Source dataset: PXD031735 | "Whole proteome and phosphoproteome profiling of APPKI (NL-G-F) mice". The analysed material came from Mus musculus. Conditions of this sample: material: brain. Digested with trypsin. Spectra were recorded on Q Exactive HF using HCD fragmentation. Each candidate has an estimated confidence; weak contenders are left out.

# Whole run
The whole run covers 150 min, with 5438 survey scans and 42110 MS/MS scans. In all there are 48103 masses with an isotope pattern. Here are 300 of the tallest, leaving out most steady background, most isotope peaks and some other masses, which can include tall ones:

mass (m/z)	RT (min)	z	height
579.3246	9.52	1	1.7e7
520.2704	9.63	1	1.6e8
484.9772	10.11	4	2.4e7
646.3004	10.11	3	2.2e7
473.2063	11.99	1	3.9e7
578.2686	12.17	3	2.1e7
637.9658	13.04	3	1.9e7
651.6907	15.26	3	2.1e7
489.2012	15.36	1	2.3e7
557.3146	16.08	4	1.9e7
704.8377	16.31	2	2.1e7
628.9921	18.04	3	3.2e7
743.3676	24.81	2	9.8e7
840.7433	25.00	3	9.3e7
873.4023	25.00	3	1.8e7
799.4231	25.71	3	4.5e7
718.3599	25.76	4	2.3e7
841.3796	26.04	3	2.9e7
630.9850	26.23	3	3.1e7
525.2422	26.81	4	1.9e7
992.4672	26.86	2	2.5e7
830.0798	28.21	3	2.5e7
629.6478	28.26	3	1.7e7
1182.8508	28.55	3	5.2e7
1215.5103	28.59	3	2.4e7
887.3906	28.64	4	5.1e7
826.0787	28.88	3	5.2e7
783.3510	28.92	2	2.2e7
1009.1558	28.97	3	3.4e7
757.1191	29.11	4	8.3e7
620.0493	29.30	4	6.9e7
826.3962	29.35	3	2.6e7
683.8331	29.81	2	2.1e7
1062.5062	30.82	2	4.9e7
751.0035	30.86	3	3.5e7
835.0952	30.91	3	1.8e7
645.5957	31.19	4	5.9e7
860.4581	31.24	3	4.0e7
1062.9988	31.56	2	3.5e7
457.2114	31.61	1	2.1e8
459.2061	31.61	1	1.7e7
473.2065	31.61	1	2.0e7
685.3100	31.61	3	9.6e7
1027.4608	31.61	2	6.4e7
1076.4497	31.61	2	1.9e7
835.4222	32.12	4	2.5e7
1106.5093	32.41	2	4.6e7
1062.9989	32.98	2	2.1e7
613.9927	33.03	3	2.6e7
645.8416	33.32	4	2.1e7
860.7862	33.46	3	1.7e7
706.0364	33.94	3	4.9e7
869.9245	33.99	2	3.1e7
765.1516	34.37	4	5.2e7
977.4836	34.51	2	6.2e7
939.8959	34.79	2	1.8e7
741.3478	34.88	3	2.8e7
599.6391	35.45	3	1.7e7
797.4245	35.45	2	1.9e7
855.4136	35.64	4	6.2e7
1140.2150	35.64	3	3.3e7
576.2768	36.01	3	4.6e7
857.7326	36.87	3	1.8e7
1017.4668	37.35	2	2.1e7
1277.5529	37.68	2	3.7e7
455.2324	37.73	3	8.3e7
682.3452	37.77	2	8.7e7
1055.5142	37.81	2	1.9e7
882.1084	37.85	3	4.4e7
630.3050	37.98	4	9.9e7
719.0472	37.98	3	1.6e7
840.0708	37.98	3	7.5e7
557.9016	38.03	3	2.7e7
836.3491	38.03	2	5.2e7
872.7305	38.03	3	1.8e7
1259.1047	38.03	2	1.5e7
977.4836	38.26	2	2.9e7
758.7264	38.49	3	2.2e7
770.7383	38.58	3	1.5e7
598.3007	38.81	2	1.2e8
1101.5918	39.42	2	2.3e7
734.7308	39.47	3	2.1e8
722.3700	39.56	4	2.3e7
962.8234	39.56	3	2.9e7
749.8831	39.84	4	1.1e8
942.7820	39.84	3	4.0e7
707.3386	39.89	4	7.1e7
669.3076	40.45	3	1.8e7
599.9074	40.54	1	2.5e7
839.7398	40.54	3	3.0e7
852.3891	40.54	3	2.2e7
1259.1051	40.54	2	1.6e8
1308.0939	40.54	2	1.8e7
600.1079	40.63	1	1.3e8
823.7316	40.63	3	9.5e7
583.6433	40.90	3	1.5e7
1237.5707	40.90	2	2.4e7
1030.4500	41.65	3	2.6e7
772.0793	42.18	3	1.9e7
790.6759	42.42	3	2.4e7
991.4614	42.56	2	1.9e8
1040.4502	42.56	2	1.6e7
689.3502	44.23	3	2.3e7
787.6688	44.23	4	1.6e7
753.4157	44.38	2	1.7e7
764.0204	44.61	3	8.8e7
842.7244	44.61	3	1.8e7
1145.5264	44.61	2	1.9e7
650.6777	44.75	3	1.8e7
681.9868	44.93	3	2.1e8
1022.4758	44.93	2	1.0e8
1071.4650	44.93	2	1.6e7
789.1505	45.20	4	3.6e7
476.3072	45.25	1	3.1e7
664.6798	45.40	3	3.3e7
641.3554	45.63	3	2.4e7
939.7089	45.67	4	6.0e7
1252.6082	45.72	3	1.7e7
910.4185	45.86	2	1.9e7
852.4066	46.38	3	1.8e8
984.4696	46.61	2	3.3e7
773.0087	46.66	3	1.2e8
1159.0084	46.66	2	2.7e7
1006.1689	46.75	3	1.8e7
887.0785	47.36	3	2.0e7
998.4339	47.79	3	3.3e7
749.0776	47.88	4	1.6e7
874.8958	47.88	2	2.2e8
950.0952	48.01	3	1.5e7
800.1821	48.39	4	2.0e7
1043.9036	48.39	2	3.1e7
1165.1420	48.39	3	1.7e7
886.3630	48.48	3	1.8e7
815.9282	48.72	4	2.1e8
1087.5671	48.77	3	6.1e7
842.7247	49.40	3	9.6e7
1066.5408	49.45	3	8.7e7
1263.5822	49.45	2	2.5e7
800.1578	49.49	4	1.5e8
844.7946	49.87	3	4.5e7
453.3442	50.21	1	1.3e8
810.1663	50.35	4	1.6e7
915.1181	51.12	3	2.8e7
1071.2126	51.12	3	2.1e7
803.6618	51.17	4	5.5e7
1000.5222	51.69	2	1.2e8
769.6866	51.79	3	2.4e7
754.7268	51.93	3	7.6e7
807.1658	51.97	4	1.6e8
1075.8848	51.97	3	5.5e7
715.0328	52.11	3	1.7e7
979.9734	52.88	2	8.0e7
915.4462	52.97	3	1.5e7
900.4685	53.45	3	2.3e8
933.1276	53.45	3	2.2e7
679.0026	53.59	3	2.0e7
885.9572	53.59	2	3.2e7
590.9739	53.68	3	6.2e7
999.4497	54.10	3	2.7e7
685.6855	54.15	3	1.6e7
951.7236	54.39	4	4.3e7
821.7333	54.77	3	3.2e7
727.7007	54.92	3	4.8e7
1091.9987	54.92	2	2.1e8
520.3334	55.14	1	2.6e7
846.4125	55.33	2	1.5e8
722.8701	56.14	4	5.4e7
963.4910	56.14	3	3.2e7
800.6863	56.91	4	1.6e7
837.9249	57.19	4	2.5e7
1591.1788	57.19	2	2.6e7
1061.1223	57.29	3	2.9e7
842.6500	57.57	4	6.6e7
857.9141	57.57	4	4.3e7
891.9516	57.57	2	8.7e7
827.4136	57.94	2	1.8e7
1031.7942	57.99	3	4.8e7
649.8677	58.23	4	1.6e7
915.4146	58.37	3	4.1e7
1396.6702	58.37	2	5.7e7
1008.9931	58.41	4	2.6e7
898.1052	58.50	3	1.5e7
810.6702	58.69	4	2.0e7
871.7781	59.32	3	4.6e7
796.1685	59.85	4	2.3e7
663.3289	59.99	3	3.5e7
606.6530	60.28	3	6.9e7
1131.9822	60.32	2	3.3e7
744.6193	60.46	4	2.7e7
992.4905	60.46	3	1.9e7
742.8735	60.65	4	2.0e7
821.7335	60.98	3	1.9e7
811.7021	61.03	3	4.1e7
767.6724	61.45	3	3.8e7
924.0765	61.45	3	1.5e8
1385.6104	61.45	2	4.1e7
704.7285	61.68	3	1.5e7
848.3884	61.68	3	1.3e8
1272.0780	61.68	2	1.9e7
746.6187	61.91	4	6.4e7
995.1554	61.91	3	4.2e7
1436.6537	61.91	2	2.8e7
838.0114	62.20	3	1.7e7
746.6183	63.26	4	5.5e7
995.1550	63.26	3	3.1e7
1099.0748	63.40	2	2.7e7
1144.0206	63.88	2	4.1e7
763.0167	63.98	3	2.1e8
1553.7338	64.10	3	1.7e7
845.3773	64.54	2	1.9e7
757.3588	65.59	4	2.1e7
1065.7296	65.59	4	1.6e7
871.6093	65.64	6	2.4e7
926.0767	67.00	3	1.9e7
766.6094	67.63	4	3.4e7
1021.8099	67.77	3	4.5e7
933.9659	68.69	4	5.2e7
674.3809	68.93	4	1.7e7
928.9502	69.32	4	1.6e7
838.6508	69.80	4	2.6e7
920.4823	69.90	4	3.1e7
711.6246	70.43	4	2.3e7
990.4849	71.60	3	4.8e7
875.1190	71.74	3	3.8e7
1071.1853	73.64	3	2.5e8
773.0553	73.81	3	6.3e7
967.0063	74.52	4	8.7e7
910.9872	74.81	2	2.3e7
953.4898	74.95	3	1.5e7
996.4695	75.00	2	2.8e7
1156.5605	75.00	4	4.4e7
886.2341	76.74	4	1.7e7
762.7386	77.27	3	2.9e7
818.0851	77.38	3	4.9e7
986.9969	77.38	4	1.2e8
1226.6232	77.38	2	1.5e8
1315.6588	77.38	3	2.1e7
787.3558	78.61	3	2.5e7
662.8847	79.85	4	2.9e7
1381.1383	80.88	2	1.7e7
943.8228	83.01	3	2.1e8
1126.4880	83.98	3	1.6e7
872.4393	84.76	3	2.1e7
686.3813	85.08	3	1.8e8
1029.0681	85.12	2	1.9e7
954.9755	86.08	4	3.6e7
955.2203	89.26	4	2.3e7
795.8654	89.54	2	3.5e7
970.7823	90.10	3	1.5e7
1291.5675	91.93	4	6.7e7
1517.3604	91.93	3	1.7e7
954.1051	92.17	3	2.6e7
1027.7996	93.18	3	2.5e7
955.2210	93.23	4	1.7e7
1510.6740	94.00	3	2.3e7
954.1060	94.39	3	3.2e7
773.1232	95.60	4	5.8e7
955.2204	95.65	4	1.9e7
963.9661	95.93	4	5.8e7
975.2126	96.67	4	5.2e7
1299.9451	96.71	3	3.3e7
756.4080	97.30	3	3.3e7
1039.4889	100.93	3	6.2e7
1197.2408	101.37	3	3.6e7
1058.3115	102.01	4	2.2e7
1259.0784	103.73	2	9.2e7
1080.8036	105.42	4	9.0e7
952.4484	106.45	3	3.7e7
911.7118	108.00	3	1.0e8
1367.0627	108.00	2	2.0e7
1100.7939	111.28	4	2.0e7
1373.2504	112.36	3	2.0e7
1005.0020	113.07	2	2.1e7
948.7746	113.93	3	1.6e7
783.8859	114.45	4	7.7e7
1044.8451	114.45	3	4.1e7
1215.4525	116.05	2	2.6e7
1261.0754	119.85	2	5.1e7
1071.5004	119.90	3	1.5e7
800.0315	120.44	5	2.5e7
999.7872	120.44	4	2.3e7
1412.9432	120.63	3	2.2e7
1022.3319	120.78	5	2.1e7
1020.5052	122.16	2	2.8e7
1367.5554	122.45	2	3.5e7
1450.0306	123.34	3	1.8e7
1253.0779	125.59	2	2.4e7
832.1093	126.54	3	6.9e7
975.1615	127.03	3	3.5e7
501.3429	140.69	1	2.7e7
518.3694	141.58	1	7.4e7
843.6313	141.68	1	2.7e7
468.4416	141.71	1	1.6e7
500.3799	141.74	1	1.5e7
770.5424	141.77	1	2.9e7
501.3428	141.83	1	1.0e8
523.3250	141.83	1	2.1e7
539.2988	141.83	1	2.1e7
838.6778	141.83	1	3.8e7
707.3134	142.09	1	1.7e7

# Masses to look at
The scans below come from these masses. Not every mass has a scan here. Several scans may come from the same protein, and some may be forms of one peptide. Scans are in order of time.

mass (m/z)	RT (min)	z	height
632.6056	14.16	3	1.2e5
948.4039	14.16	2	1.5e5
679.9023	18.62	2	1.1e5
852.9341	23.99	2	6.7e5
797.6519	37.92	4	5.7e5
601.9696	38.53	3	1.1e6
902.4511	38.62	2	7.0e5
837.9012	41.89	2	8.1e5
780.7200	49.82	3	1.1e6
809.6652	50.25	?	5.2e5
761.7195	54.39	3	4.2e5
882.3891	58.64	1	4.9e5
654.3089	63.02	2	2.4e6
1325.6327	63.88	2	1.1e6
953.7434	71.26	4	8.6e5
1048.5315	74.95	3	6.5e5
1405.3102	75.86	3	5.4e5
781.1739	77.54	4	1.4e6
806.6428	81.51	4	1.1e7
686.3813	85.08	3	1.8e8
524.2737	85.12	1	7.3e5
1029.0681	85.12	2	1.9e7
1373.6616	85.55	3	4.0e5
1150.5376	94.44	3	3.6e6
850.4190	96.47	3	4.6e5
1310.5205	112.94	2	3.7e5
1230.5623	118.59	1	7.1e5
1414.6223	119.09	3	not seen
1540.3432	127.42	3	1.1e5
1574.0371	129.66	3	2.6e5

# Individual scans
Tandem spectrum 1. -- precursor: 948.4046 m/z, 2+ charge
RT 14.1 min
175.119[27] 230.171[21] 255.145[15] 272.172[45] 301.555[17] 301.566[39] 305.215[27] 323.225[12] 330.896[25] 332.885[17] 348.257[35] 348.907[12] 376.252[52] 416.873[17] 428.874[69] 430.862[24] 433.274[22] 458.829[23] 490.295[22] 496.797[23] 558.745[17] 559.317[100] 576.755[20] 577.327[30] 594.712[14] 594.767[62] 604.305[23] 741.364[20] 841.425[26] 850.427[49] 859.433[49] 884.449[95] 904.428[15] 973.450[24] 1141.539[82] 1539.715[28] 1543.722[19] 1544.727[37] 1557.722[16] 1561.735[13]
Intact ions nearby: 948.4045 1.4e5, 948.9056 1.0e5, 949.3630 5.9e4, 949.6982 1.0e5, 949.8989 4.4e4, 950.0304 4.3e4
Putative peptide: (tmtpro)-AGGS(ph)PAS(ph)YHGSTSPR
Chance of being right: 99%
Source protein: Epsin-2 (Epn2, Q8CHU3)
Ion assignments: 175.119 [y1], 255.145 [y2-NH3], 272.172 [y2], 305.215 [tag ion], 348.257 [a1], 376.252 [b1], 433.274 [b2], 490.295 [b3], 559.317 [b4-H3PO4], 604.305 [y6], 741.364 [y7], 904.428 [y8], 973.450 [y9-H3PO4], 1141.539 [y11-H3PO4]

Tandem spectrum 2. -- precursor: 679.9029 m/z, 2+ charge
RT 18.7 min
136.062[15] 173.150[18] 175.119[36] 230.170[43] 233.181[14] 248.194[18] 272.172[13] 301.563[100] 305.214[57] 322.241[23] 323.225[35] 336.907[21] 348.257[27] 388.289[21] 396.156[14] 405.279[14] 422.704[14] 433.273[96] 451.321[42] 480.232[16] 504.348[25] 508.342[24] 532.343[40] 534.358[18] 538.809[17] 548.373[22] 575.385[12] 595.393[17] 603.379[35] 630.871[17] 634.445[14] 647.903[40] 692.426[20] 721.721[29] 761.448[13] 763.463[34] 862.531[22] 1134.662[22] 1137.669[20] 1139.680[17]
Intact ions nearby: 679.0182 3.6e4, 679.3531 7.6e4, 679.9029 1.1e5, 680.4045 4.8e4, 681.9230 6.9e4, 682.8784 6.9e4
Putative peptide: (tmtpro)-QVAGTM(ox)K(tmtpro)
Chance of being right: 75%
Alternative assignments: something else [25%]
Source protein: ATP synthase F(1) complex subunit alpha, mitochondrial (Atp5f1a, Q03265), if the peptide is right
Ion assignments: 305.214 [tag ion], 405.279 [a1], 433.273 [b1], 451.321 [y1], 504.348 [a2], 532.343 [b2], 534.358 [y2-CH4SO], 575.385 [a3], 603.379 [b3], 647.903 [prec-CH4SO++], 692.426 [y4-CH4SO], 761.448 [b5], 763.463 [y5-CH4SO], 862.531 [y6-CH4SO]

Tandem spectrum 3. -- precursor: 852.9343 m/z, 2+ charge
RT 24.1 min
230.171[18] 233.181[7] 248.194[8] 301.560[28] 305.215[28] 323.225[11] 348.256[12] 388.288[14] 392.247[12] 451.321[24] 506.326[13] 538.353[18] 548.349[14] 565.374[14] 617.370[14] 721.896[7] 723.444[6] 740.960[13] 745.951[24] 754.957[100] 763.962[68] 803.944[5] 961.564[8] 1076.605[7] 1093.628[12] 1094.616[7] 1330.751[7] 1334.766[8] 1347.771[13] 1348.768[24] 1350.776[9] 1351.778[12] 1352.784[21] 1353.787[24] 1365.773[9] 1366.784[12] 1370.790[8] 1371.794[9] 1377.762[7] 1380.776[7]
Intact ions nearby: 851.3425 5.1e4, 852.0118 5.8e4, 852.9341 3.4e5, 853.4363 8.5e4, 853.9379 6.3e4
Putative peptide: (tmtpro)-SRS(ph)AS(ph)TISK(tmtpro)
Chance of being right: 45%
Alternative assignments: (tmtpro)-SRS(ph)AST(ph)ISK(tmtpro) [25%]; (tmtpro)-SRSAS(ph)T(ph)ISK(tmtpro) [15%]
The peaks do not settle the modification site.
Source protein: Potassium voltage-gated channel subfamily A member 2 (Kcna2, P63141)
Ion assignments, taking the likeliest candidate: 305.215 [tag ion], 392.247 [b1], 451.321 [y1], 538.353 [y2], 548.349 [b2], 617.370 [b3-H3PO4], 803.944 [prec-H3PO4++]

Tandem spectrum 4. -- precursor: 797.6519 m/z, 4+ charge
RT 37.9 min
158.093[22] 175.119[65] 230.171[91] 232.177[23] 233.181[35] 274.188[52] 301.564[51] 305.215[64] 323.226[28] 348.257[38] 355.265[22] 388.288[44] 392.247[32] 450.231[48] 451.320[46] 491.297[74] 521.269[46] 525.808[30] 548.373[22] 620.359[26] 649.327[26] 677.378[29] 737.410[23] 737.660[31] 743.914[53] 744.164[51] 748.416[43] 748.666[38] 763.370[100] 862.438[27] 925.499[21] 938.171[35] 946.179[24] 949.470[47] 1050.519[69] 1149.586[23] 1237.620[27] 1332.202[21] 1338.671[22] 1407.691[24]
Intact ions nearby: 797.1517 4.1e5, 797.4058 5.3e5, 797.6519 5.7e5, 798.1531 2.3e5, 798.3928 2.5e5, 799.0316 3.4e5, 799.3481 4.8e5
Putative peptide: (tmtpro)-K(tmtpro)EDS(ph)K(tmtpro)TS(ph)TSVTSVNQASTSR at M+2
Chance of being right: 30%
Alternative assignments: (tmtpro)-K(tmtpro)EDS(ph)K(tmtpro)TSTS(ph)VTSVNQASTSR at M+2 [25%]; (tmtpro)-K(tmtpro)EDS(ph)K(tmtpro)TST(ph)SVTSVNQASTSR at M+2 [15%]; (tmtpro)-K(tmtpro)EDS(ph)K(tmtpro)T(ph)STSVTSVNQASTSR at M+2 [10%]; something else [20%]
The peaks do not settle the modification site.
Source protein: Gamma-aminobutyric acid type B receptor subunit 2 (Gabbr2, Q80T41), if the peptide is right
Ion assignments, taking the likeliest candidate: 158.093 [y1-NH3], 175.119 [y1], 305.215 [tag ion], 450.231 [y4], 491.297 [b3++], 521.269 [y5], 525.808 [b4-H3PO4++], 649.327 [y6], 763.370 [y7], 862.438 [y8], 949.470 [y9], 1050.519 [y10], 1149.586 [y11]

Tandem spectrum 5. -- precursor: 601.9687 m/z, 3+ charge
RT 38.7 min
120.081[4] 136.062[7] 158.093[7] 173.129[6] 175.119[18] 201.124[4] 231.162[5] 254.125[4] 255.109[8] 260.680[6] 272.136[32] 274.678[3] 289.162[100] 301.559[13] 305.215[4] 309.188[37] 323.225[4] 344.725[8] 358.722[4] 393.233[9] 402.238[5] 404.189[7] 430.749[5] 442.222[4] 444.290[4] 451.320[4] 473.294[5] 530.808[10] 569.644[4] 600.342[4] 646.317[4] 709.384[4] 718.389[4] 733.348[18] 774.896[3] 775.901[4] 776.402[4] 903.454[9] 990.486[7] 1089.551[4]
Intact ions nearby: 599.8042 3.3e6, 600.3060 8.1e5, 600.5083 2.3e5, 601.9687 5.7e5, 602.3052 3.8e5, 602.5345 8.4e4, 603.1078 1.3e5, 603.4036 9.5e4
Putative peptide: (tmtpro)-RSS(ph)VSGISLEDNR
Chance of being right: 95%
Source protein: PDZ and LIM domain protein 4 (Pdlim4, P70271)
Ion assignments: 158.093 [y1-NH3], 173.129 [internal-IS-CO], 175.119 [y1], 201.124 [internal-IS], 231.162 [b1++], 272.136 [y2-NH3], 274.678 [b2++], 289.162 [y2], 305.215 [tag ion], 309.188 [b3-H3PO4++], 358.722 [b4-H3PO4++], 402.238 [b5-H3PO4++], 404.189 [y3], 430.749 [b6-H3PO4++], 442.222 [b5-H2O++], 530.808 [b8-H3PO4++], 646.317 [y5], 709.384 [b11-H3PO4++], 733.348 [y6], 903.454 [y8], 990.486 [y9], 1089.551 [y10]

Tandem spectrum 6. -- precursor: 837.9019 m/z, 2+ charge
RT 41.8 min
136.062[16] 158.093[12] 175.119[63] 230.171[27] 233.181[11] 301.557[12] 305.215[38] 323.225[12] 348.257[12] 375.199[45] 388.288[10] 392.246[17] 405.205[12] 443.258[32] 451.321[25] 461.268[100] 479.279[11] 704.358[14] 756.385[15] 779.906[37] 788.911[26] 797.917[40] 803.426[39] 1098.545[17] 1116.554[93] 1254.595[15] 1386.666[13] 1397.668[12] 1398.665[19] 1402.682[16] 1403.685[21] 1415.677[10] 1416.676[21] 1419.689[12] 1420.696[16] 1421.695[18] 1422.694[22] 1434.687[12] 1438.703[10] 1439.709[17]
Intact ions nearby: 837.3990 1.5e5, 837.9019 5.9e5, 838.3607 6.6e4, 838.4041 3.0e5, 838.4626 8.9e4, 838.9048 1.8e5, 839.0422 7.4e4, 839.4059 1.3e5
Putative peptide: (tmtpro)-SS(ph)PSEVSLEAER
Chance of being right: 90%
Alternative assignments: (tmtpro)-SSPS(ph)EVSLEAER [5%]
The peaks do not settle the modification site.
Source protein: Osmosensitive cation channel TMEM63C (Tmem63c, Q8CBX0)
Ion assignments, taking the likeliest candidate: 158.093 [y1-NH3], 175.119 [y1], 305.215 [tag ion], 375.199 [y3], 392.246 [b1], 461.268 [b2-H3PO4], 704.358 [y6], 788.911 [prec-H3PO4++], 803.426 [y7], 1098.545 [y10-H2O], 1116.554 [y10]

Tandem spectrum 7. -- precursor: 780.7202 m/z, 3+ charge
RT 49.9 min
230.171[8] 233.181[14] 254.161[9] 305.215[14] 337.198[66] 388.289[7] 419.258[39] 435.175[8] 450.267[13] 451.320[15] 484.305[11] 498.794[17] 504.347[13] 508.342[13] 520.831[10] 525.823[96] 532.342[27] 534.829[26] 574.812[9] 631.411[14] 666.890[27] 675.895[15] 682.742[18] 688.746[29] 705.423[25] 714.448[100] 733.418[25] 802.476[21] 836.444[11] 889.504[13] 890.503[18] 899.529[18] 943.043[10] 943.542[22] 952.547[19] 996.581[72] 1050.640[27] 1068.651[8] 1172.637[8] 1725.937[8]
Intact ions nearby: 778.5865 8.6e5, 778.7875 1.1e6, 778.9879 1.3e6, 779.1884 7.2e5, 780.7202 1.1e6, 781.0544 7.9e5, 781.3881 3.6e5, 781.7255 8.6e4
Putative peptide: (tmtpro)-NIVT(ph)PRT(ph)PPPS(ph)QGK(tmtpro)
Chance of being right: 95%
Source protein: Myelin basic protein (Mbp, P04370)
Ion assignments: 254.161 [internal-PR], 305.215 [tag ion], 419.258 [b1], 435.175 [internal-T(ph)PR], 450.267 [y6-H3PO4++], 451.320 [y1], 484.305 [b6-H3PO4++], 498.794 [y7-H3PO4++], 504.347 [a2], 508.342 [y2], 532.342 [b2], 574.812 [b7-H3PO4++], 631.411 [b3], 705.423 [y4-H3PO4], 714.448 [b4-H3PO4], 802.476 [y5-H3PO4], 899.529 [y6-H3PO4], 996.581 [y7-H3PO4]

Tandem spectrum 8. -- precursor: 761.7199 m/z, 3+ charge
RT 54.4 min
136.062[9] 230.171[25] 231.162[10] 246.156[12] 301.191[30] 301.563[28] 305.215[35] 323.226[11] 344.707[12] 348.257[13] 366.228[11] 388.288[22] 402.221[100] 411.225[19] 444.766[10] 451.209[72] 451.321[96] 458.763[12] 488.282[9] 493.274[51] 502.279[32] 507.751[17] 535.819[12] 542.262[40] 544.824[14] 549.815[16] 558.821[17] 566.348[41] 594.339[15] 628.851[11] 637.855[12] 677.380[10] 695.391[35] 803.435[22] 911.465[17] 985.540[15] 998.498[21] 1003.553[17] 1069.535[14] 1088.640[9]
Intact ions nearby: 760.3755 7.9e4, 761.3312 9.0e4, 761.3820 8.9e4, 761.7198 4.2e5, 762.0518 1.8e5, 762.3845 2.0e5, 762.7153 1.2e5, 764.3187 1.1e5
Putative peptide: (tmtpro)-RAS(ph)SDLSIASSEEDK(tmtpro)
Chance of being right: 90%
Alternative assignments: (tmtpro)-RASS(ph)DLSIASSEEDK(tmtpro) [10%]
The peaks do not settle the modification site.
Source protein: STE20-like serine/threonine-protein kinase (Slk, O54988)
Ion assignments, taking the likeliest candidate: 231.162 [b1++], 301.191 [b3-H3PO4++], 305.215 [tag ion], 344.707 [b4-H3PO4++], 402.221 [b5-H3PO4++], 451.209 [b5++], 451.321 [y1], 458.763 [b6-H3PO4++], 502.279 [b7-H3PO4++], 507.751 [b6++], 542.262 [b7-H2O++], 558.821 [b8-H3PO4++], 566.348 [y2], 594.339 [b9-H3PO4++], 637.855 [b10-H3PO4++], 677.380 [y3-H2O], 695.391 [y3], 803.435 [b5-H3PO4], 911.465 [y5], 998.498 [y6], 1003.553 [b7-H3PO4], 1069.535 [y7]

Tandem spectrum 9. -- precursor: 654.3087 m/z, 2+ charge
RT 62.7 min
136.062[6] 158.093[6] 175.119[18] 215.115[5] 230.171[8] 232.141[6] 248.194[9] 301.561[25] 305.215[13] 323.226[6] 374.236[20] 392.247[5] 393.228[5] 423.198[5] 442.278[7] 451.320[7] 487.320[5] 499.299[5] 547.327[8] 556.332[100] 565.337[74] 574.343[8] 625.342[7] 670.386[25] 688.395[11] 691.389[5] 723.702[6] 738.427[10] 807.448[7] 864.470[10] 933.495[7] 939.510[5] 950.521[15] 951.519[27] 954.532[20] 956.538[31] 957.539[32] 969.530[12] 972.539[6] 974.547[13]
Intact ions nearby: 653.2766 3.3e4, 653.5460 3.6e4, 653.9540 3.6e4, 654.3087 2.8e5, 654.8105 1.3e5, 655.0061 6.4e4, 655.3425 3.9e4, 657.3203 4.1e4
Putative peptide: (tmtpro)-S(ph)LS(ph)GGPLGR
Chance of being right: 90%
Source protein: Transmembrane protein 151A (Tmem151a, Q6GQT5)
Ion assignments: 158.093 [y1-NH3], 175.119 [y1], 215.115 [y2-NH3], 232.141 [y2], 305.215 [tag ion], 442.278 [y4], 487.320 [b2-H3PO4], 499.299 [y5], 625.342 [y7-H3PO4], 738.427 [y8-H3PO4]

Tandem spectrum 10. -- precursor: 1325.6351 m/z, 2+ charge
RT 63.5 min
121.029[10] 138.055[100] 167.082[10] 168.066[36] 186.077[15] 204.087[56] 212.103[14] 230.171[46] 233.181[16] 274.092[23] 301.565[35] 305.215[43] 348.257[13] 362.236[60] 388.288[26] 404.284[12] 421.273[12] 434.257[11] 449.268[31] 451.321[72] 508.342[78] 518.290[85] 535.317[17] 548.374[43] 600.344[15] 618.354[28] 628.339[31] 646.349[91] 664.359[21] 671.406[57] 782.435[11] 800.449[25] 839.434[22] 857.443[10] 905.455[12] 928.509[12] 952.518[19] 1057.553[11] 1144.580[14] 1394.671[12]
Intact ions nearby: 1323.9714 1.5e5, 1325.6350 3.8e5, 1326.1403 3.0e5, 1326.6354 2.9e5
Putative peptide: (tmtpro)-GSSQPNLS(ph)TSYSEQEYGK(tmtpro)
Chance of being right: 50%
Alternative assignments: (tmtpro)-GSS(ph)QPNLSTSYSEQEYGK(tmtpro) [30%]; (tmtpro)-GSSQPNLST(ph)SYSEQEYGK(tmtpro) [15%]
The peaks do not settle the modification site.
Source protein: Epsin-2 (Epn2, Q8CHU3)
Ion assignments, taking the likeliest candidate: 212.103 [internal-PN], 305.215 [tag ion], 362.236 [b1], 421.273 [a2], 449.268 [b2], 451.321 [y1], 508.342 [y2], 518.290 [b3-H2O], 646.349 [b4-H2O], 664.359 [b4], 671.406 [y3], 782.435 [y4-H2O], 800.449 [y4], 857.443 [b6-H2O], 928.509 [y5], 1057.553 [y6], 1144.580 [y7], 1394.671 [y9]

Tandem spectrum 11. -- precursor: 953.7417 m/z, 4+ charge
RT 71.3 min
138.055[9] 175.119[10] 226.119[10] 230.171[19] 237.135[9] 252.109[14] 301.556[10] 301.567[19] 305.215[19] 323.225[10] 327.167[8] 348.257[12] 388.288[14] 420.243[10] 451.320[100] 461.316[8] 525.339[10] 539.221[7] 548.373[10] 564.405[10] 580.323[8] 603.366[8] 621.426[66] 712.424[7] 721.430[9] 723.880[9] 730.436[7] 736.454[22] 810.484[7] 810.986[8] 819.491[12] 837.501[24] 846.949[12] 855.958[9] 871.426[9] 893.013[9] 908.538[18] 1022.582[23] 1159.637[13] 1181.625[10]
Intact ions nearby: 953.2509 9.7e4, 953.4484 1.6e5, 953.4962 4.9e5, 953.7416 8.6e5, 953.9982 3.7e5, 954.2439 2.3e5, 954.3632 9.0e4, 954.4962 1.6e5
Putative peptide: (tmtpro)-RK(tmtpro)SS(ph)SSVHLM(ox)EPQT(ph)TVVHNATDGIK(tmtpro) at M+1
Chance of being right: 25%
Alternative assignments: (tmtpro)-RK(tmtpro)SS(ph)SSVHLM(ox)EPQTT(ph)VVHNATDGIK(tmtpro) at M+1 [25%]; (tmtpro)-RK(tmtpro)S(ph)SSSVHLM(ox)EPQT(ph)TVVHNATDGIK(tmtpro) at M+1 [15%]; (tmtpro)-RK(tmtpro)S(ph)SSSVHLM(ox)EPQTT(ph)VVHNATDGIK(tmtpro) at M+1 [15%]; something else [20%]
The peaks do not settle the modification site.
Source protein: Calcium/calmodulin-dependent protein kinase II gamma (Camk2g, A0A286YCB8), if the peptide is right
Ion assignments, taking the likeliest candidate: 226.119 [internal-PQ], 237.135 [internal-VH], 252.109 [internal-HN], 305.215 [tag ion], 420.243 [y9+++], 451.320 [y1], 461.316 [b1], 525.339 [b4-H3PO4++], 564.405 [y2], 580.323 [y8++], 621.426 [y3], 730.436 [b8-H3PO4++], 736.454 [y4], 819.491 [y5-H2O], 837.501 [y5], 908.538 [y6], 1022.582 [y7], 1159.637 [y8]

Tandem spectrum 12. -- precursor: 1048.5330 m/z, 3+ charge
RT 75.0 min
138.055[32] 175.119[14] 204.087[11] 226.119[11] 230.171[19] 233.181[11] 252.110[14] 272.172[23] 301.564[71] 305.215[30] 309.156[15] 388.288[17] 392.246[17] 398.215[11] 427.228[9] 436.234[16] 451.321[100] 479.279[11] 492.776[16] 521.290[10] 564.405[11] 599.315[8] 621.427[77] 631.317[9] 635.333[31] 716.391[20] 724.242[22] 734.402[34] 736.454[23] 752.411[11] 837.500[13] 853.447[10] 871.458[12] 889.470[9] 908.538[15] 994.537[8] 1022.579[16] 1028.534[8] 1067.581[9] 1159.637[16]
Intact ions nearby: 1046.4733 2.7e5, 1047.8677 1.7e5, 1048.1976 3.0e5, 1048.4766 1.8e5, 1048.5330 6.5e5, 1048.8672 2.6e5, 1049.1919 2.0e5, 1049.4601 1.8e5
Putative peptide: (tmtpro)-SSSS(ph)VHLM(ox)EPQTTVVHNATDGIK(tmtpro) at M+1
Chance of being right: 30%
Alternative assignments: (tmtpro)-SSSSVHLM(ox)EPQT(ph)TVVHNATDGIK(tmtpro) at M+1 [25%]; (tmtpro)-SSSSVHLM(ox)EPQTT(ph)VVHNATDGIK(tmtpro) at M+1 [25%]; (tmtpro)-SSS(ph)SVHLM(ox)EPQTTVVHNATDGIK(tmtpro) at M+1 [15%]
The peaks do not settle the modification site.
Source protein: Calcium/calmodulin-dependent protein kinase II gamma (Camk2g, A0A286YCB8)
Ion assignments, taking the likeliest candidate: 226.119 [internal-PQ], 252.110 [internal-HN], 305.215 [tag ion], 392.246 [b1], 436.234 [b6-H3PO4++], 451.321 [y1], 479.279 [b2], 492.776 [b7-H3PO4++], 564.405 [y2], 621.427 [y3], 635.333 [b4-H3PO4], 734.402 [b5-H3PO4], 736.454 [y4], 837.500 [y5], 871.458 [b6-H3PO4], 908.538 [y6], 1022.579 [y7], 1159.637 [y8]

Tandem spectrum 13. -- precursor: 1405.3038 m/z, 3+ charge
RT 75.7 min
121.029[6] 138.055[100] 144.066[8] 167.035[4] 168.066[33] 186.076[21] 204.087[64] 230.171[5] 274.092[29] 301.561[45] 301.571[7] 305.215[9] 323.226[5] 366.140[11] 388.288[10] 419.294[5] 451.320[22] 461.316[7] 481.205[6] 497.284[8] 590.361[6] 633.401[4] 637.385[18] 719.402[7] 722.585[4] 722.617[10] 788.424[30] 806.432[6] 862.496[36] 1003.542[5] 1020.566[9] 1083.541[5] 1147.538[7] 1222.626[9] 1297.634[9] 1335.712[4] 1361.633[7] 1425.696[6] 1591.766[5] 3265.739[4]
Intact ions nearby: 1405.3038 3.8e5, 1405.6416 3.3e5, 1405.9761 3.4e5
Putative peptide: (tmtpro)-REES(ph)PM(ox)DVDQPS(ph)PSAQDTQSIVISDGTPQGEK(tmtpro) at M+1
Chance of being right: 25%
Alternative assignments: (tmtpro)-REES(ph)PM(ox)DVDQPSPSAQDTQS(ph)IVISDGTPQGEK(tmtpro) at M+1 [15%]; (tmtpro)-REES(ph)PM(ox)DVDQPSPS(ph)AQDTQSIVISDGTPQGEK(tmtpro) at M+1 [10%]; (tmtpro)-REES(ph)PM(ox)DVDQPSPSAQDT(ph)QSIVISDGTPQGEK(tmtpro) at M+1 [10%]; something else [40%]
The peaks do not settle the modification site.
Source protein: E3 ubiquitin-protein ligase HUWE1 (Huwe1, Q7TMY8), if the peptide is right
Ion assignments, taking the likeliest candidate: 305.215 [tag ion], 451.320 [y1], 461.316 [b1], 590.361 [b2], 637.385 [y3], 719.402 [b3], 788.424 [b4-H3PO4], 862.496 [y5], 1003.542 [y7-NH3], 1020.566 [y7], 1147.538 [b7-H3PO4], 1222.626 [y9], 1335.712 [y10], 1361.633 [b9-H3PO4]

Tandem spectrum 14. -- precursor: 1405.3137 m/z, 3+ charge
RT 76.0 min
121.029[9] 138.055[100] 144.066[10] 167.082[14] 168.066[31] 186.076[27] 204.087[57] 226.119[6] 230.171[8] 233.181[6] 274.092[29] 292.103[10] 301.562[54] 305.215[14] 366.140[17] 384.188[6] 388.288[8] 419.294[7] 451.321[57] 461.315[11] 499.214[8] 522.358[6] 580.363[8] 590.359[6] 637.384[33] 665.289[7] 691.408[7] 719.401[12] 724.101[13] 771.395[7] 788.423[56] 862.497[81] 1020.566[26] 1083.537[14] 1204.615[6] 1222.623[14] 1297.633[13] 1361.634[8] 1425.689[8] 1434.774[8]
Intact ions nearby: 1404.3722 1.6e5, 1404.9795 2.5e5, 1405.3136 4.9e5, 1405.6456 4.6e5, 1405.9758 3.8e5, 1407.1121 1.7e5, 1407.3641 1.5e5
Putative peptide: (tmtpro)-REES(ph)PM(ox)DVDQPS(ph)PSAQDTQSIVISDGTPQGEK(tmtpro) at M+1
Chance of being right: 40%
Alternative assignments: (tmtpro)-REES(ph)PM(ox)DVDQPSPSAQDTQS(ph)IVISDGTPQGEK(tmtpro) at M+1 [15%]; (tmtpro)-REES(ph)PM(ox)DVDQPSPS(ph)AQDTQSIVISDGTPQGEK(tmtpro) at M+1 [15%]; (tmtpro)-REES(ph)PM(ox)DVDQPSPSAQDT(ph)QSIVISDGTPQGEK(tmtpro) at M+1 [15%]; something else [15%]
The peaks do not settle the modification site.
Source protein: E3 ubiquitin-protein ligase HUWE1 (Huwe1, Q7TMY8)
Ion assignments, taking the likeliest candidate: 226.119 [internal-QP], 305.215 [tag ion], 384.188 [internal-PSAQ], 451.321 [y1], 461.315 [b1], 499.214 [internal-PSAQD], 580.363 [y2], 590.359 [b2], 637.384 [y3], 691.408 [a3], 719.401 [b3], 788.423 [b4-H3PO4], 862.497 [y5], 1020.566 [y7], 1204.615 [y9-H2O], 1222.623 [y9], 1361.634 [b9-H3PO4], 1434.774 [y11]

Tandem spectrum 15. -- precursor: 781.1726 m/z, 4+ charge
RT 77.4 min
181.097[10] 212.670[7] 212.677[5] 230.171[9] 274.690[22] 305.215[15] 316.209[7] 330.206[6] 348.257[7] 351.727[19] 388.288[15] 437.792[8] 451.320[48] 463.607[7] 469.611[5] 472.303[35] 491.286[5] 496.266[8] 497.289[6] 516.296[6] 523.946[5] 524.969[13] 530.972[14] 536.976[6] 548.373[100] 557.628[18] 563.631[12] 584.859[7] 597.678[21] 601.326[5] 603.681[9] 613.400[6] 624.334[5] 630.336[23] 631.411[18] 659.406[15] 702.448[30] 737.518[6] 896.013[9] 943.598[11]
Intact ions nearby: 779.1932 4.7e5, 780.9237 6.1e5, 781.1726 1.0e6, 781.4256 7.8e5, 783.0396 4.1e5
Putative peptide: (tmtpro)-K(tmtpro)HS(ph)PQHTTTLSLSTLAT(ph)PK(tmtpro) at M+1
Chance of being right: 90%
Source protein: Ephrin-B2 (Efnb2, P52800)
Ion assignments: 274.690 [y2++], 305.215 [tag ion], 316.209 [y3-H3PO4++], 351.727 [y4-H3PO4++], 437.792 [b2++], 451.320 [y1], 472.303 [b3-H3PO4++], 548.373 [y2], 584.859 [b5-H3PO4++], 631.411 [y3-H3PO4], 702.448 [y4-H3PO4], 737.518 [b1], 943.598 [b3-H3PO4]

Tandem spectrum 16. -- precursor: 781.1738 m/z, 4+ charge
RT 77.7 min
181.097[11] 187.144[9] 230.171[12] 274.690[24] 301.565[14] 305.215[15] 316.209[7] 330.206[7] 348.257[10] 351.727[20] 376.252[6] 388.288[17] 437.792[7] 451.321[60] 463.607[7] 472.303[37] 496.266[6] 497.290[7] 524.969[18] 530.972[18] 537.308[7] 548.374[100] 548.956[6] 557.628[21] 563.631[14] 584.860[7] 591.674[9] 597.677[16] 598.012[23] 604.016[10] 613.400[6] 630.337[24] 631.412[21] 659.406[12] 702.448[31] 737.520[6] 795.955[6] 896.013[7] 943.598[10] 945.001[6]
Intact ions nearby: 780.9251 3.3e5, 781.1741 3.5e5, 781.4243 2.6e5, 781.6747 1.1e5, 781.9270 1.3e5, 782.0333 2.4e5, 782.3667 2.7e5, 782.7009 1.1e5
Putative peptide: (tmtpro)-K(tmtpro)HS(ph)PQHTTTLSLSTLAT(ph)PK(tmtpro) at M+1
Chance of being right: 90%
Source protein: Ephrin-B2 (Efnb2, P52800)
Ion assignments: 274.690 [y2++], 305.215 [tag ion], 316.209 [y3-H3PO4++], 351.727 [y4-H3PO4++], 437.792 [b2++], 451.321 [y1], 472.303 [b3-H3PO4++], 548.374 [y2], 584.860 [b5-H3PO4++], 631.412 [y3-H3PO4], 702.448 [y4-H3PO4], 737.520 [b1], 943.598 [b3-H3PO4], 945.001 [b11-H2O++]

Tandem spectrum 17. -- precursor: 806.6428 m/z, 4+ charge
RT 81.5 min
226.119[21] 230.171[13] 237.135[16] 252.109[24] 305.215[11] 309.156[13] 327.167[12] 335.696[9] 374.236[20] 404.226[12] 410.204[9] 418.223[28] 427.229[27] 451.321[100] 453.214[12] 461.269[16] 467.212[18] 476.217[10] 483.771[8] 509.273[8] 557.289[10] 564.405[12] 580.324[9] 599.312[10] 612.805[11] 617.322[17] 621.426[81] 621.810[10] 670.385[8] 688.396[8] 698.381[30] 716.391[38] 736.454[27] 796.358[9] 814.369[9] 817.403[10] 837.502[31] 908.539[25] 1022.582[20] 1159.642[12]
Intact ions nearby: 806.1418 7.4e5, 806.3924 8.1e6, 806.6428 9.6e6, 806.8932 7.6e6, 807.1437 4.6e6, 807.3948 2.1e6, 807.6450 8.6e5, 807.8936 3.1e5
Putative peptide: (tmtpro)-S(ph)SSS(ph)VHLM(ox)EPQTTVVHNATDGIK(tmtpro) at M+1
Chance of being right: 45%
Alternative assignments: (tmtpro)-S(ph)SS(ph)SVHLM(ox)EPQTTVVHNATDGIK(tmtpro) at M+1 [30%]; (tmtpro)-SS(ph)SS(ph)VHLM(ox)EPQTTVVHNATDGIK(tmtpro) at M+1 [5%]; (tmtpro)-SSS(ph)S(ph)VHLM(ox)EPQTTVVHNATDGIK(tmtpro) at M+1 [5%]
The peaks do not settle the modification site.
Source protein: Calcium/calmodulin-dependent protein kinase II gamma (Camk2g, A0A286YCB8)
Ion assignments, taking the likeliest candidate: 226.119 [internal-PQ], 237.135 [internal-VH], 252.109 [internal-HN], 305.215 [tag ion], 309.156 [internal-PQT-H2O], 327.167 [internal-PQT], 451.321 [y1], 461.269 [b2-H3PO4], 476.217 [b6-H3PO4++], 564.405 [y2], 580.324 [y8++], 621.426 [y3], 670.385 [y10-H2O++], 736.454 [y4], 814.369 [b5-H3PO4], 837.502 [y5], 908.539 [y6], 1022.582 [y7], 1159.642 [y8]

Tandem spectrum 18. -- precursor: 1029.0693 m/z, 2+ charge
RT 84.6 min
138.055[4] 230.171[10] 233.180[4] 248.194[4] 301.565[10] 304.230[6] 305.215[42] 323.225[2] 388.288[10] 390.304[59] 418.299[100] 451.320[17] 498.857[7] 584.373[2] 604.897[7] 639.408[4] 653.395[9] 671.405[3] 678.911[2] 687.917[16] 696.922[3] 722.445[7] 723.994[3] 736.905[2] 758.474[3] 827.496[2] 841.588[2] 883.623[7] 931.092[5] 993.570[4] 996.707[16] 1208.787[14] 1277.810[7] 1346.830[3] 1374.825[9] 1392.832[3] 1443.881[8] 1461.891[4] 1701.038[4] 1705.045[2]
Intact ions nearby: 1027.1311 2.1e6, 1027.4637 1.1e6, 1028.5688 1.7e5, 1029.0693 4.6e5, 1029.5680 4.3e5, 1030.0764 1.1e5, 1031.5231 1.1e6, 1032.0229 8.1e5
Putative peptide: (tmtpro)-IPS(ph)S(ph)PDLK(tmtpro)K(tmtpro)
Chance of being right: 99%
Source protein: Potassium voltage-gated channel subfamily A member 2 (Kcna2, P63141)
Ion assignments: 305.215 [tag ion], 390.304 [a1], 418.299 [b1], 451.320 [y1], 584.373 [b3-H3PO4], 604.897 [y5++], 639.408 [y6-H3PO4++], 758.474 [internal-PDLK(tmtpro)], 883.623 [y2], 996.707 [y3], 1208.787 [y5], 1277.810 [y6-H3PO4]

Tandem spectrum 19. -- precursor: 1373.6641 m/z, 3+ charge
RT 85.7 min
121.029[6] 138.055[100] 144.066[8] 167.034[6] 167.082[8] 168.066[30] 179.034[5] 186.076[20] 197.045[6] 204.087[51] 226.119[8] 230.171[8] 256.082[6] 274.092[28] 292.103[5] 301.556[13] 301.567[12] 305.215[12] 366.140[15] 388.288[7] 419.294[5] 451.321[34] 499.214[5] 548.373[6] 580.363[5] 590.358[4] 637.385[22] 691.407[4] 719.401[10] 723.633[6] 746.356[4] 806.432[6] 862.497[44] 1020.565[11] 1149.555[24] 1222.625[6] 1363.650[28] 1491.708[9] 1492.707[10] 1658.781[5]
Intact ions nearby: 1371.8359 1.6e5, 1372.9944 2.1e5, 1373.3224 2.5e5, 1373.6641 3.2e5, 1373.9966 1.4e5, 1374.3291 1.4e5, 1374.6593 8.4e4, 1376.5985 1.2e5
Putative peptide: (tmtpro)-REESPMDVDQPS(ph)PSAQDTQSIVISDGTPQGEK(tmtpro) at M+2
Chance of being right: 35%
Alternative assignments: (tmtpro)-REESPMDVDQPSPSAQDTQS(ph)IVISDGTPQGEK(tmtpro) at M+2 [20%]; (tmtpro)-REESPMDVDQPSPS(ph)AQDTQSIVISDGTPQGEK(tmtpro) at M+2 [15%]; (tmtpro)-REESPMDVDQPSPSAQDT(ph)QSIVISDGTPQGEK(tmtpro) at M+2 [15%]; something else [15%]
The peaks do not settle the modification site.
Source protein: E3 ubiquitin-protein ligase HUWE1 (Huwe1, Q7TMY8)
Ion assignments, taking the likeliest candidate: 305.215 [tag ion], 451.321 [y1], 499.214 [internal-PSAQD], 580.363 [y2], 590.358 [b2], 637.385 [y3], 691.407 [a3], 719.401 [b3], 746.356 [b10++], 806.432 [b4], 862.497 [y5], 1020.565 [y7], 1149.555 [b7], 1222.625 [y9], 1363.650 [b9], 1491.708 [b10], 1492.707 [b10 iso1]

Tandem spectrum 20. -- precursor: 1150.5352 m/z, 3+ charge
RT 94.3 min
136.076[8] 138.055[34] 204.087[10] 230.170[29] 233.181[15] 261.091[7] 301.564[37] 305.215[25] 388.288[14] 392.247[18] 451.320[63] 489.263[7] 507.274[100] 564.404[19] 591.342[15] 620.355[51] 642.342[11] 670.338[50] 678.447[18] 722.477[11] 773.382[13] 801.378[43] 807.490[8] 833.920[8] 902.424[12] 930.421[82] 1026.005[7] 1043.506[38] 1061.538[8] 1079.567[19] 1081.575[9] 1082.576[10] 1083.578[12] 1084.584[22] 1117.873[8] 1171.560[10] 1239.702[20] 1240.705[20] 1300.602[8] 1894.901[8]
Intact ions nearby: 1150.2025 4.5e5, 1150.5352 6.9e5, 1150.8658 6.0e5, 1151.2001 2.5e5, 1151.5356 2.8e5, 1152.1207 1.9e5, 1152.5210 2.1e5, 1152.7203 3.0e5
Putative peptide: (tmtpro)-SDYMEIQEGVNNS(ph)NEDFREENLK(tmtpro) at M+1
Chance of being right: 95%
Source protein: Potassium voltage-gated channel subfamily A member 2 (Kcna2, P63141)
Ion assignments: 136.076 [Imm-Y], 261.091 [internal-ME], 305.215 [tag ion], 392.247 [b1], 451.320 [y1], 489.263 [b2-H2O], 507.274 [b2], 564.404 [y2], 620.355 [y7++], 642.342 [a3], 670.338 [b3], 678.447 [y3], 773.382 [a4], 801.378 [b4], 807.490 [y4], 833.920 [y11-H3PO4++], 902.424 [a5], 930.421 [b5], 1026.005 [y15-H3PO4++], 1043.506 [b6], 1171.560 [b7], 1239.702 [y7], 1240.705 [y7 iso1], 1300.602 [b8]

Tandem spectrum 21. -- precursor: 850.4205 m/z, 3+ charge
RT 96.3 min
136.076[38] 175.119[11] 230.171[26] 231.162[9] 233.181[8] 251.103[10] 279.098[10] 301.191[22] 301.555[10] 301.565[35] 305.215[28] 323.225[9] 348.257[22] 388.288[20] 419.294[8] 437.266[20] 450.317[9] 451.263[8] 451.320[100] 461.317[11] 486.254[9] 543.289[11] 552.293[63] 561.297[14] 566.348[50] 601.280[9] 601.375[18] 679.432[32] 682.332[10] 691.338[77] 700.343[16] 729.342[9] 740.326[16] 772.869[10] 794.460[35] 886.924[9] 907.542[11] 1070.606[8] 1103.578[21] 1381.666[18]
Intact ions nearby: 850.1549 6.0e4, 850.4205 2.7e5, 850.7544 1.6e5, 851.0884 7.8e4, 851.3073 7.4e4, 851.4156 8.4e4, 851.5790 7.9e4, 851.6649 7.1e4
Putative peptide: (tmtpro)-RAS(ph)GSGVSDYDYLDLDK(tmtpro)
Chance of being right: 95%
Source protein: E3 ubiquitin-protein ligase TRIM9 (Trim9, Q8C7M3)
Ion assignments: 136.076 [Imm-Y], 231.162 [b1++], 251.103 [internal-DY-CO], 279.098 [internal-DY], 301.191 [b3-H3PO4++], 305.215 [tag ion], 451.263 [b7-H3PO4++], 451.320 [y1], 461.317 [b1], 552.293 [b9-H3PO4++], 566.348 [y2], 601.280 [b9++], 601.375 [b3-H3PO4], 679.432 [y3], 691.338 [b11-H3PO4++], 740.326 [b11++], 772.869 [b12-H3PO4++], 794.460 [y4], 886.924 [b14-H3PO4++], 907.542 [y5], 1070.606 [y6], 1103.578 [b9-H3PO4], 1381.666 [b11-H3PO4]

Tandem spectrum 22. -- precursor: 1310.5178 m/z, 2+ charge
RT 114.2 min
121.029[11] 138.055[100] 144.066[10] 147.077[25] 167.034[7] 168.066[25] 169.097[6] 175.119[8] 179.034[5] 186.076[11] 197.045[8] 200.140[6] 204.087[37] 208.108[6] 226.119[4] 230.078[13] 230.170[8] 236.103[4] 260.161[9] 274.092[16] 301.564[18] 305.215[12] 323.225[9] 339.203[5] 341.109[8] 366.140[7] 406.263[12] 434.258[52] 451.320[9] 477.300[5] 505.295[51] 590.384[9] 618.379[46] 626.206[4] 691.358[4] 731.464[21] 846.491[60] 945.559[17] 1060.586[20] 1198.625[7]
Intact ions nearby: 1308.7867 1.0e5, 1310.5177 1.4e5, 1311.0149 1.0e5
Putative peptide: (tmtpro)-EALLDVDS(ph)S(ph)PEGS(ph)GTEDNLQ
Chance of being right: 35%
Alternative assignments: (tmtpro)-EALLDVDS(ph)S(ph)PEGSGT(ph)EDNLQ [30%]; (tmtpro)-EALLDVDSS(ph)PEGS(ph)GT(ph)EDNLQ [15%]; something else [20%]
The peaks do not settle the modification site.
Source protein: High affinity choline transporter 1 (Slc5a7, Q8BGY9), if the peptide is right
Ion assignments, taking the likeliest candidate: 147.077 [y1], 230.078 [internal-DN], 260.161 [y2], 305.215 [tag ion], 406.263 [a1], 434.258 [b1], 477.300 [a2], 505.295 [b2], 590.384 [a3], 618.379 [b3], 731.464 [b4], 846.491 [b5], 945.559 [b6], 1060.586 [b7]

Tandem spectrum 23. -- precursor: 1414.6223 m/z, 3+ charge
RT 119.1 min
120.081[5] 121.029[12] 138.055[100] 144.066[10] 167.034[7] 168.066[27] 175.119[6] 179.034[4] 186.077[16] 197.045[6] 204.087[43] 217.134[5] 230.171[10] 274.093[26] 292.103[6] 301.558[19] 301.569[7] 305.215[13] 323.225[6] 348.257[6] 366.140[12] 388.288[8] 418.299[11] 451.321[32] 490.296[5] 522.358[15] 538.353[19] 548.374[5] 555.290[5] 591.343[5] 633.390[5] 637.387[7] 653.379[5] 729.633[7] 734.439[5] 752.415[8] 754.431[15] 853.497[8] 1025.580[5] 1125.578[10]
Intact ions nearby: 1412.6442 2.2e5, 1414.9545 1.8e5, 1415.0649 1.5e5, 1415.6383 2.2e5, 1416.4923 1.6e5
Putative peptide: (tmtpro)-LSQTAS(ph)EDS(ph)DVFGEADAIQNNGTSAEDTAVTDSK(tmtpro)
Chance of being right: 25%
Alternative assignments: (tmtpro)-LSQTAS(ph)EDSDVFGEADAIQNNGTS(ph)AEDTAVTDSK(tmtpro) [20%]; (tmtpro)-LSQTAS(ph)EDSDVFGEADAIQNNGT(ph)SAEDTAVTDSK(tmtpro) [15%]; (tmtpro)-LSQTASEDS(ph)DVFGEADAIQNNGTS(ph)AEDTAVTDSK(tmtpro) [10%]; something else [30%]
The peaks do not settle the modification site.
Source protein: Myelin basic protein (Mbp, P04370), if the peptide is right
Ion assignments, taking the likeliest candidate: 120.081 [Imm-F], 305.215 [tag ion], 418.299 [b1], 451.321 [y1], 538.353 [y2], 633.390 [b3], 653.379 [y3], 734.439 [b4], 754.431 [y4], 853.497 [y5], 1025.580 [y7]

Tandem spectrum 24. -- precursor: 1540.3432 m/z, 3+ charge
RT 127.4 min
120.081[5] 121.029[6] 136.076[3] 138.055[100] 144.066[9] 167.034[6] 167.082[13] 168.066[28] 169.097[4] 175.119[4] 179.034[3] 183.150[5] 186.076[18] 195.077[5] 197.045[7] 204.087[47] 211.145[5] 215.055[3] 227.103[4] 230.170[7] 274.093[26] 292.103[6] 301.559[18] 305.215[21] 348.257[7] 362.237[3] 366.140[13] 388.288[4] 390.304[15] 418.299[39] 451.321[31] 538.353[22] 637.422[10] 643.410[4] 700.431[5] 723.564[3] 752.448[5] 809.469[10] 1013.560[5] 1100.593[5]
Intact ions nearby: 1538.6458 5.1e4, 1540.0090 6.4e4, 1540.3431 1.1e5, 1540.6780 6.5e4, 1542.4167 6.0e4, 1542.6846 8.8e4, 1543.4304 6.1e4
Putative peptide: (tmtpro)-LPQSGS(ph)QSSM(ox)IPS(ph)PPEDDEEEDNDEPLLSGFGDVSK(tmtpro) at M+2
Chance of being right: 15%
Alternative assignments: (tmtpro)-LPQS(ph)GSQSSM(ox)IPS(ph)PPEDDEEEDNDEPLLSGFGDVSK(tmtpro) at M+2 [15%]; (tmtpro)-LPQSGSQS(ph)SM(ox)IPS(ph)PPEDDEEEDNDEPLLSGFGDVSK(tmtpro) at M+2 [15%]; (tmtpro)-LPQSGSQSS(ph)M(ox)IPS(ph)PPEDDEEEDNDEPLLSGFGDVSK(tmtpro) at M+2 [15%]; something else [40%]
The peaks do not settle the modification site.
Source protein: Rab GTPase-activating protein 1 (Rabgap1, A2AWA9), if the peptide is right
Ion assignments, taking the likeliest candidate: 120.081 [Imm-F], 305.215 [tag ion], 390.304 [a1], 418.299 [b1], 451.321 [y1], 538.353 [y2], 637.422 [y3], 643.410 [b3], 752.448 [y4], 809.469 [y5], 1013.560 [y7], 1100.593 [y8]

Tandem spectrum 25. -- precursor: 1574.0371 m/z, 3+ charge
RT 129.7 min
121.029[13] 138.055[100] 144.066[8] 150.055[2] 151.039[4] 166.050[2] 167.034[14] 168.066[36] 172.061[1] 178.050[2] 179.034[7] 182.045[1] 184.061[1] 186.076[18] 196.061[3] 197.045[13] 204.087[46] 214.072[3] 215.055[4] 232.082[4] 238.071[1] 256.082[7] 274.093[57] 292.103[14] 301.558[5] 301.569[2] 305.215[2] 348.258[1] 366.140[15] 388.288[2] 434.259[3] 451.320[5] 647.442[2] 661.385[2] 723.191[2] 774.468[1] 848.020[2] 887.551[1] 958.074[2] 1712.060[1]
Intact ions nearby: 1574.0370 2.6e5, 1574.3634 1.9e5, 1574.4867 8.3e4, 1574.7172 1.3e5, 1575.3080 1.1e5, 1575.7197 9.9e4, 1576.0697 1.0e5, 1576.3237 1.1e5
Putative peptide: (tmtpro)-ELNILFLNK(tmtpro) carrying about 3007 Da of N-glycan of unsettled composition, taking the precursor as the M+1 isotope peak
Chance of being right: 90%
Source protein: Cell adhesion molecule 2 (Cadm2, Q8BLQ9)
Ion assignments: 138.055 [HexNAc fragment oxonium], 144.066 [HexNAc fragment oxonium], 168.066 [HexNAc-2H2O oxonium], 186.076 [HexNAc-H2O oxonium], 204.087 [HexNAc oxonium], 274.093 [NeuAc-H2O oxonium], 292.103 [NeuAc oxonium], 305.215 [tag ion], 366.140 [HexHexNAc oxonium], 434.259 [b1], 451.320 [y1], 661.385 [b3], 774.468 [b4], 887.551 [b5], 958.074 [Y1++], 1712.060 [Y0]

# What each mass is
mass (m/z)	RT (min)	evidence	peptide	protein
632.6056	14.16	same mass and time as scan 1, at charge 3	(tmtpro)-AGGS(ph)PAS(ph)YHGSTSPR	Epn2
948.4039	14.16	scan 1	(tmtpro)-AGGS(ph)PAS(ph)YHGSTSPR	Epn2
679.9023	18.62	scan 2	(tmtpro)-QVAGTM(ox)K(tmtpro) (uncertain)	Atp5f1a, if the peptide is right
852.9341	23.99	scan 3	(tmtpro)-SRS(ph)AS(ph)TISK(tmtpro) (site uncertain)	Kcna2
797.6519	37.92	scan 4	(tmtpro)-K(tmtpro)EDS(ph)K(tmtpro)TS(ph)TSVTSVNQASTSR at M+2 (only a guess)	Gabbr2, if the peptide is right
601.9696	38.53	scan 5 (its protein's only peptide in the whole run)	(tmtpro)-RSS(ph)VSGISLEDNR	Pdlim4 (rests on one peptide)
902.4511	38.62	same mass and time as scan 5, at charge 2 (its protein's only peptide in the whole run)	(tmtpro)-RSS(ph)VSGISLEDNR	Pdlim4 (rests on one peptide)
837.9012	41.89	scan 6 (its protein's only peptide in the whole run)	(tmtpro)-SS(ph)PSEVSLEAER (site uncertain)	Tmem63c (rests on one peptide)
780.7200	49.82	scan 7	(tmtpro)-NIVT(ph)PRT(ph)PPPS(ph)QGK(tmtpro)	Mbp
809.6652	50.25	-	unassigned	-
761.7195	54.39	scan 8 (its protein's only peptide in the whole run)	(tmtpro)-RAS(ph)SDLSIASSEEDK(tmtpro) (site uncertain)	Slk (rests on one peptide)
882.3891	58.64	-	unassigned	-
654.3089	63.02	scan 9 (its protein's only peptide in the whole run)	(tmtpro)-S(ph)LS(ph)GGPLGR	Tmem151a (rests on one peptide)
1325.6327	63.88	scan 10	(tmtpro)-GSSQPNLS(ph)TSYSEQEYGK(tmtpro) (site uncertain)	Epn2
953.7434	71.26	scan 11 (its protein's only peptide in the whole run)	(tmtpro)-RK(tmtpro)SS(ph)SSVHLM(ox)EPQT(ph)TVVHNATDGIK(tmtpro) at M+1 (only a guess)	Camk2g, if the peptide is right (rests on one peptide)
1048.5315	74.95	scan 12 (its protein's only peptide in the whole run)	(tmtpro)-SSSS(ph)VHLM(ox)EPQTTVVHNATDGIK(tmtpro) at M+1 (site uncertain)	Camk2g (rests on one peptide)
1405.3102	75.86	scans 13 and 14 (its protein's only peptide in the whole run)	(tmtpro)-REES(ph)PM(ox)DVDQPS(ph)PSAQDTQSIVISDGTPQGEK(tmtpro) at M+1 (site uncertain)	Huwe1 (rests on one peptide)
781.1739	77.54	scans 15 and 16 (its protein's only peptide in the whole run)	(tmtpro)-K(tmtpro)HS(ph)PQHTTTLSLSTLAT(ph)PK(tmtpro) at M+1	Efnb2 (rests on one peptide)
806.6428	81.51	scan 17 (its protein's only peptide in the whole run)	(tmtpro)-S(ph)SSS(ph)VHLM(ox)EPQTTVVHNATDGIK(tmtpro) at M+1 (site uncertain)	Camk2g (rests on one peptide)
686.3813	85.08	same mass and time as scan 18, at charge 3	(tmtpro)-IPS(ph)S(ph)PDLK(tmtpro)K(tmtpro)	Kcna2
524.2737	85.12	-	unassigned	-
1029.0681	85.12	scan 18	(tmtpro)-IPS(ph)S(ph)PDLK(tmtpro)K(tmtpro)	Kcna2
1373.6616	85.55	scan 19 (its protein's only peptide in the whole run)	(tmtpro)-REESPMDVDQPS(ph)PSAQDTQSIVISDGTPQGEK(tmtpro) at M+2 (site uncertain)	Huwe1 (rests on one peptide)
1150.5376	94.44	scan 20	(tmtpro)-SDYMEIQEGVNNS(ph)NEDFREENLK(tmtpro) at M+1	Kcna2
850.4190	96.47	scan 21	(tmtpro)-RAS(ph)GSGVSDYDYLDLDK(tmtpro)	Trim9
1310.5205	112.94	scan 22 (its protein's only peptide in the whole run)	(tmtpro)-EALLDVDS(ph)S(ph)PEGS(ph)GTEDNLQ (only a guess)	Slc5a7, if the peptide is right (rests on one peptide)
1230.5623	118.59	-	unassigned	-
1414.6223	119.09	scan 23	(tmtpro)-LSQTAS(ph)EDS(ph)DVFGEADAIQNNGTSAEDTAVTDSK(tmtpro) (only a guess)	Mbp, if the peptide is right
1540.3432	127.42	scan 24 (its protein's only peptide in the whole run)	(tmtpro)-LPQSGS(ph)QSSM(ox)IPS(ph)PPEDDEEEDNDEPLLSGFGDVSK(tmtpro) at M+2 (only a guess)	Rabgap1, if the peptide is right (rests on one peptide)
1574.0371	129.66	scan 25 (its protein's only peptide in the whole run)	(tmtpro)-ELNILFLNK(tmtpro) with an N-glycan of about 3007 Da, composition not settled, taking the precursor as the M+1 isotope peak	Cadm2 (rests on one peptide)

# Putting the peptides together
- Scans 1 and 10: 2 peptides of Epsin-2 (Epn2, Q8CHU3). These scans cover residues 171-203 of its 595 residues.
- Scans 3, 18 and 20: 3 peptides of Potassium voltage-gated channel subfamily A member 2 (Kcna2, P63141). These scans cover residues 438-478 of its 499 residues.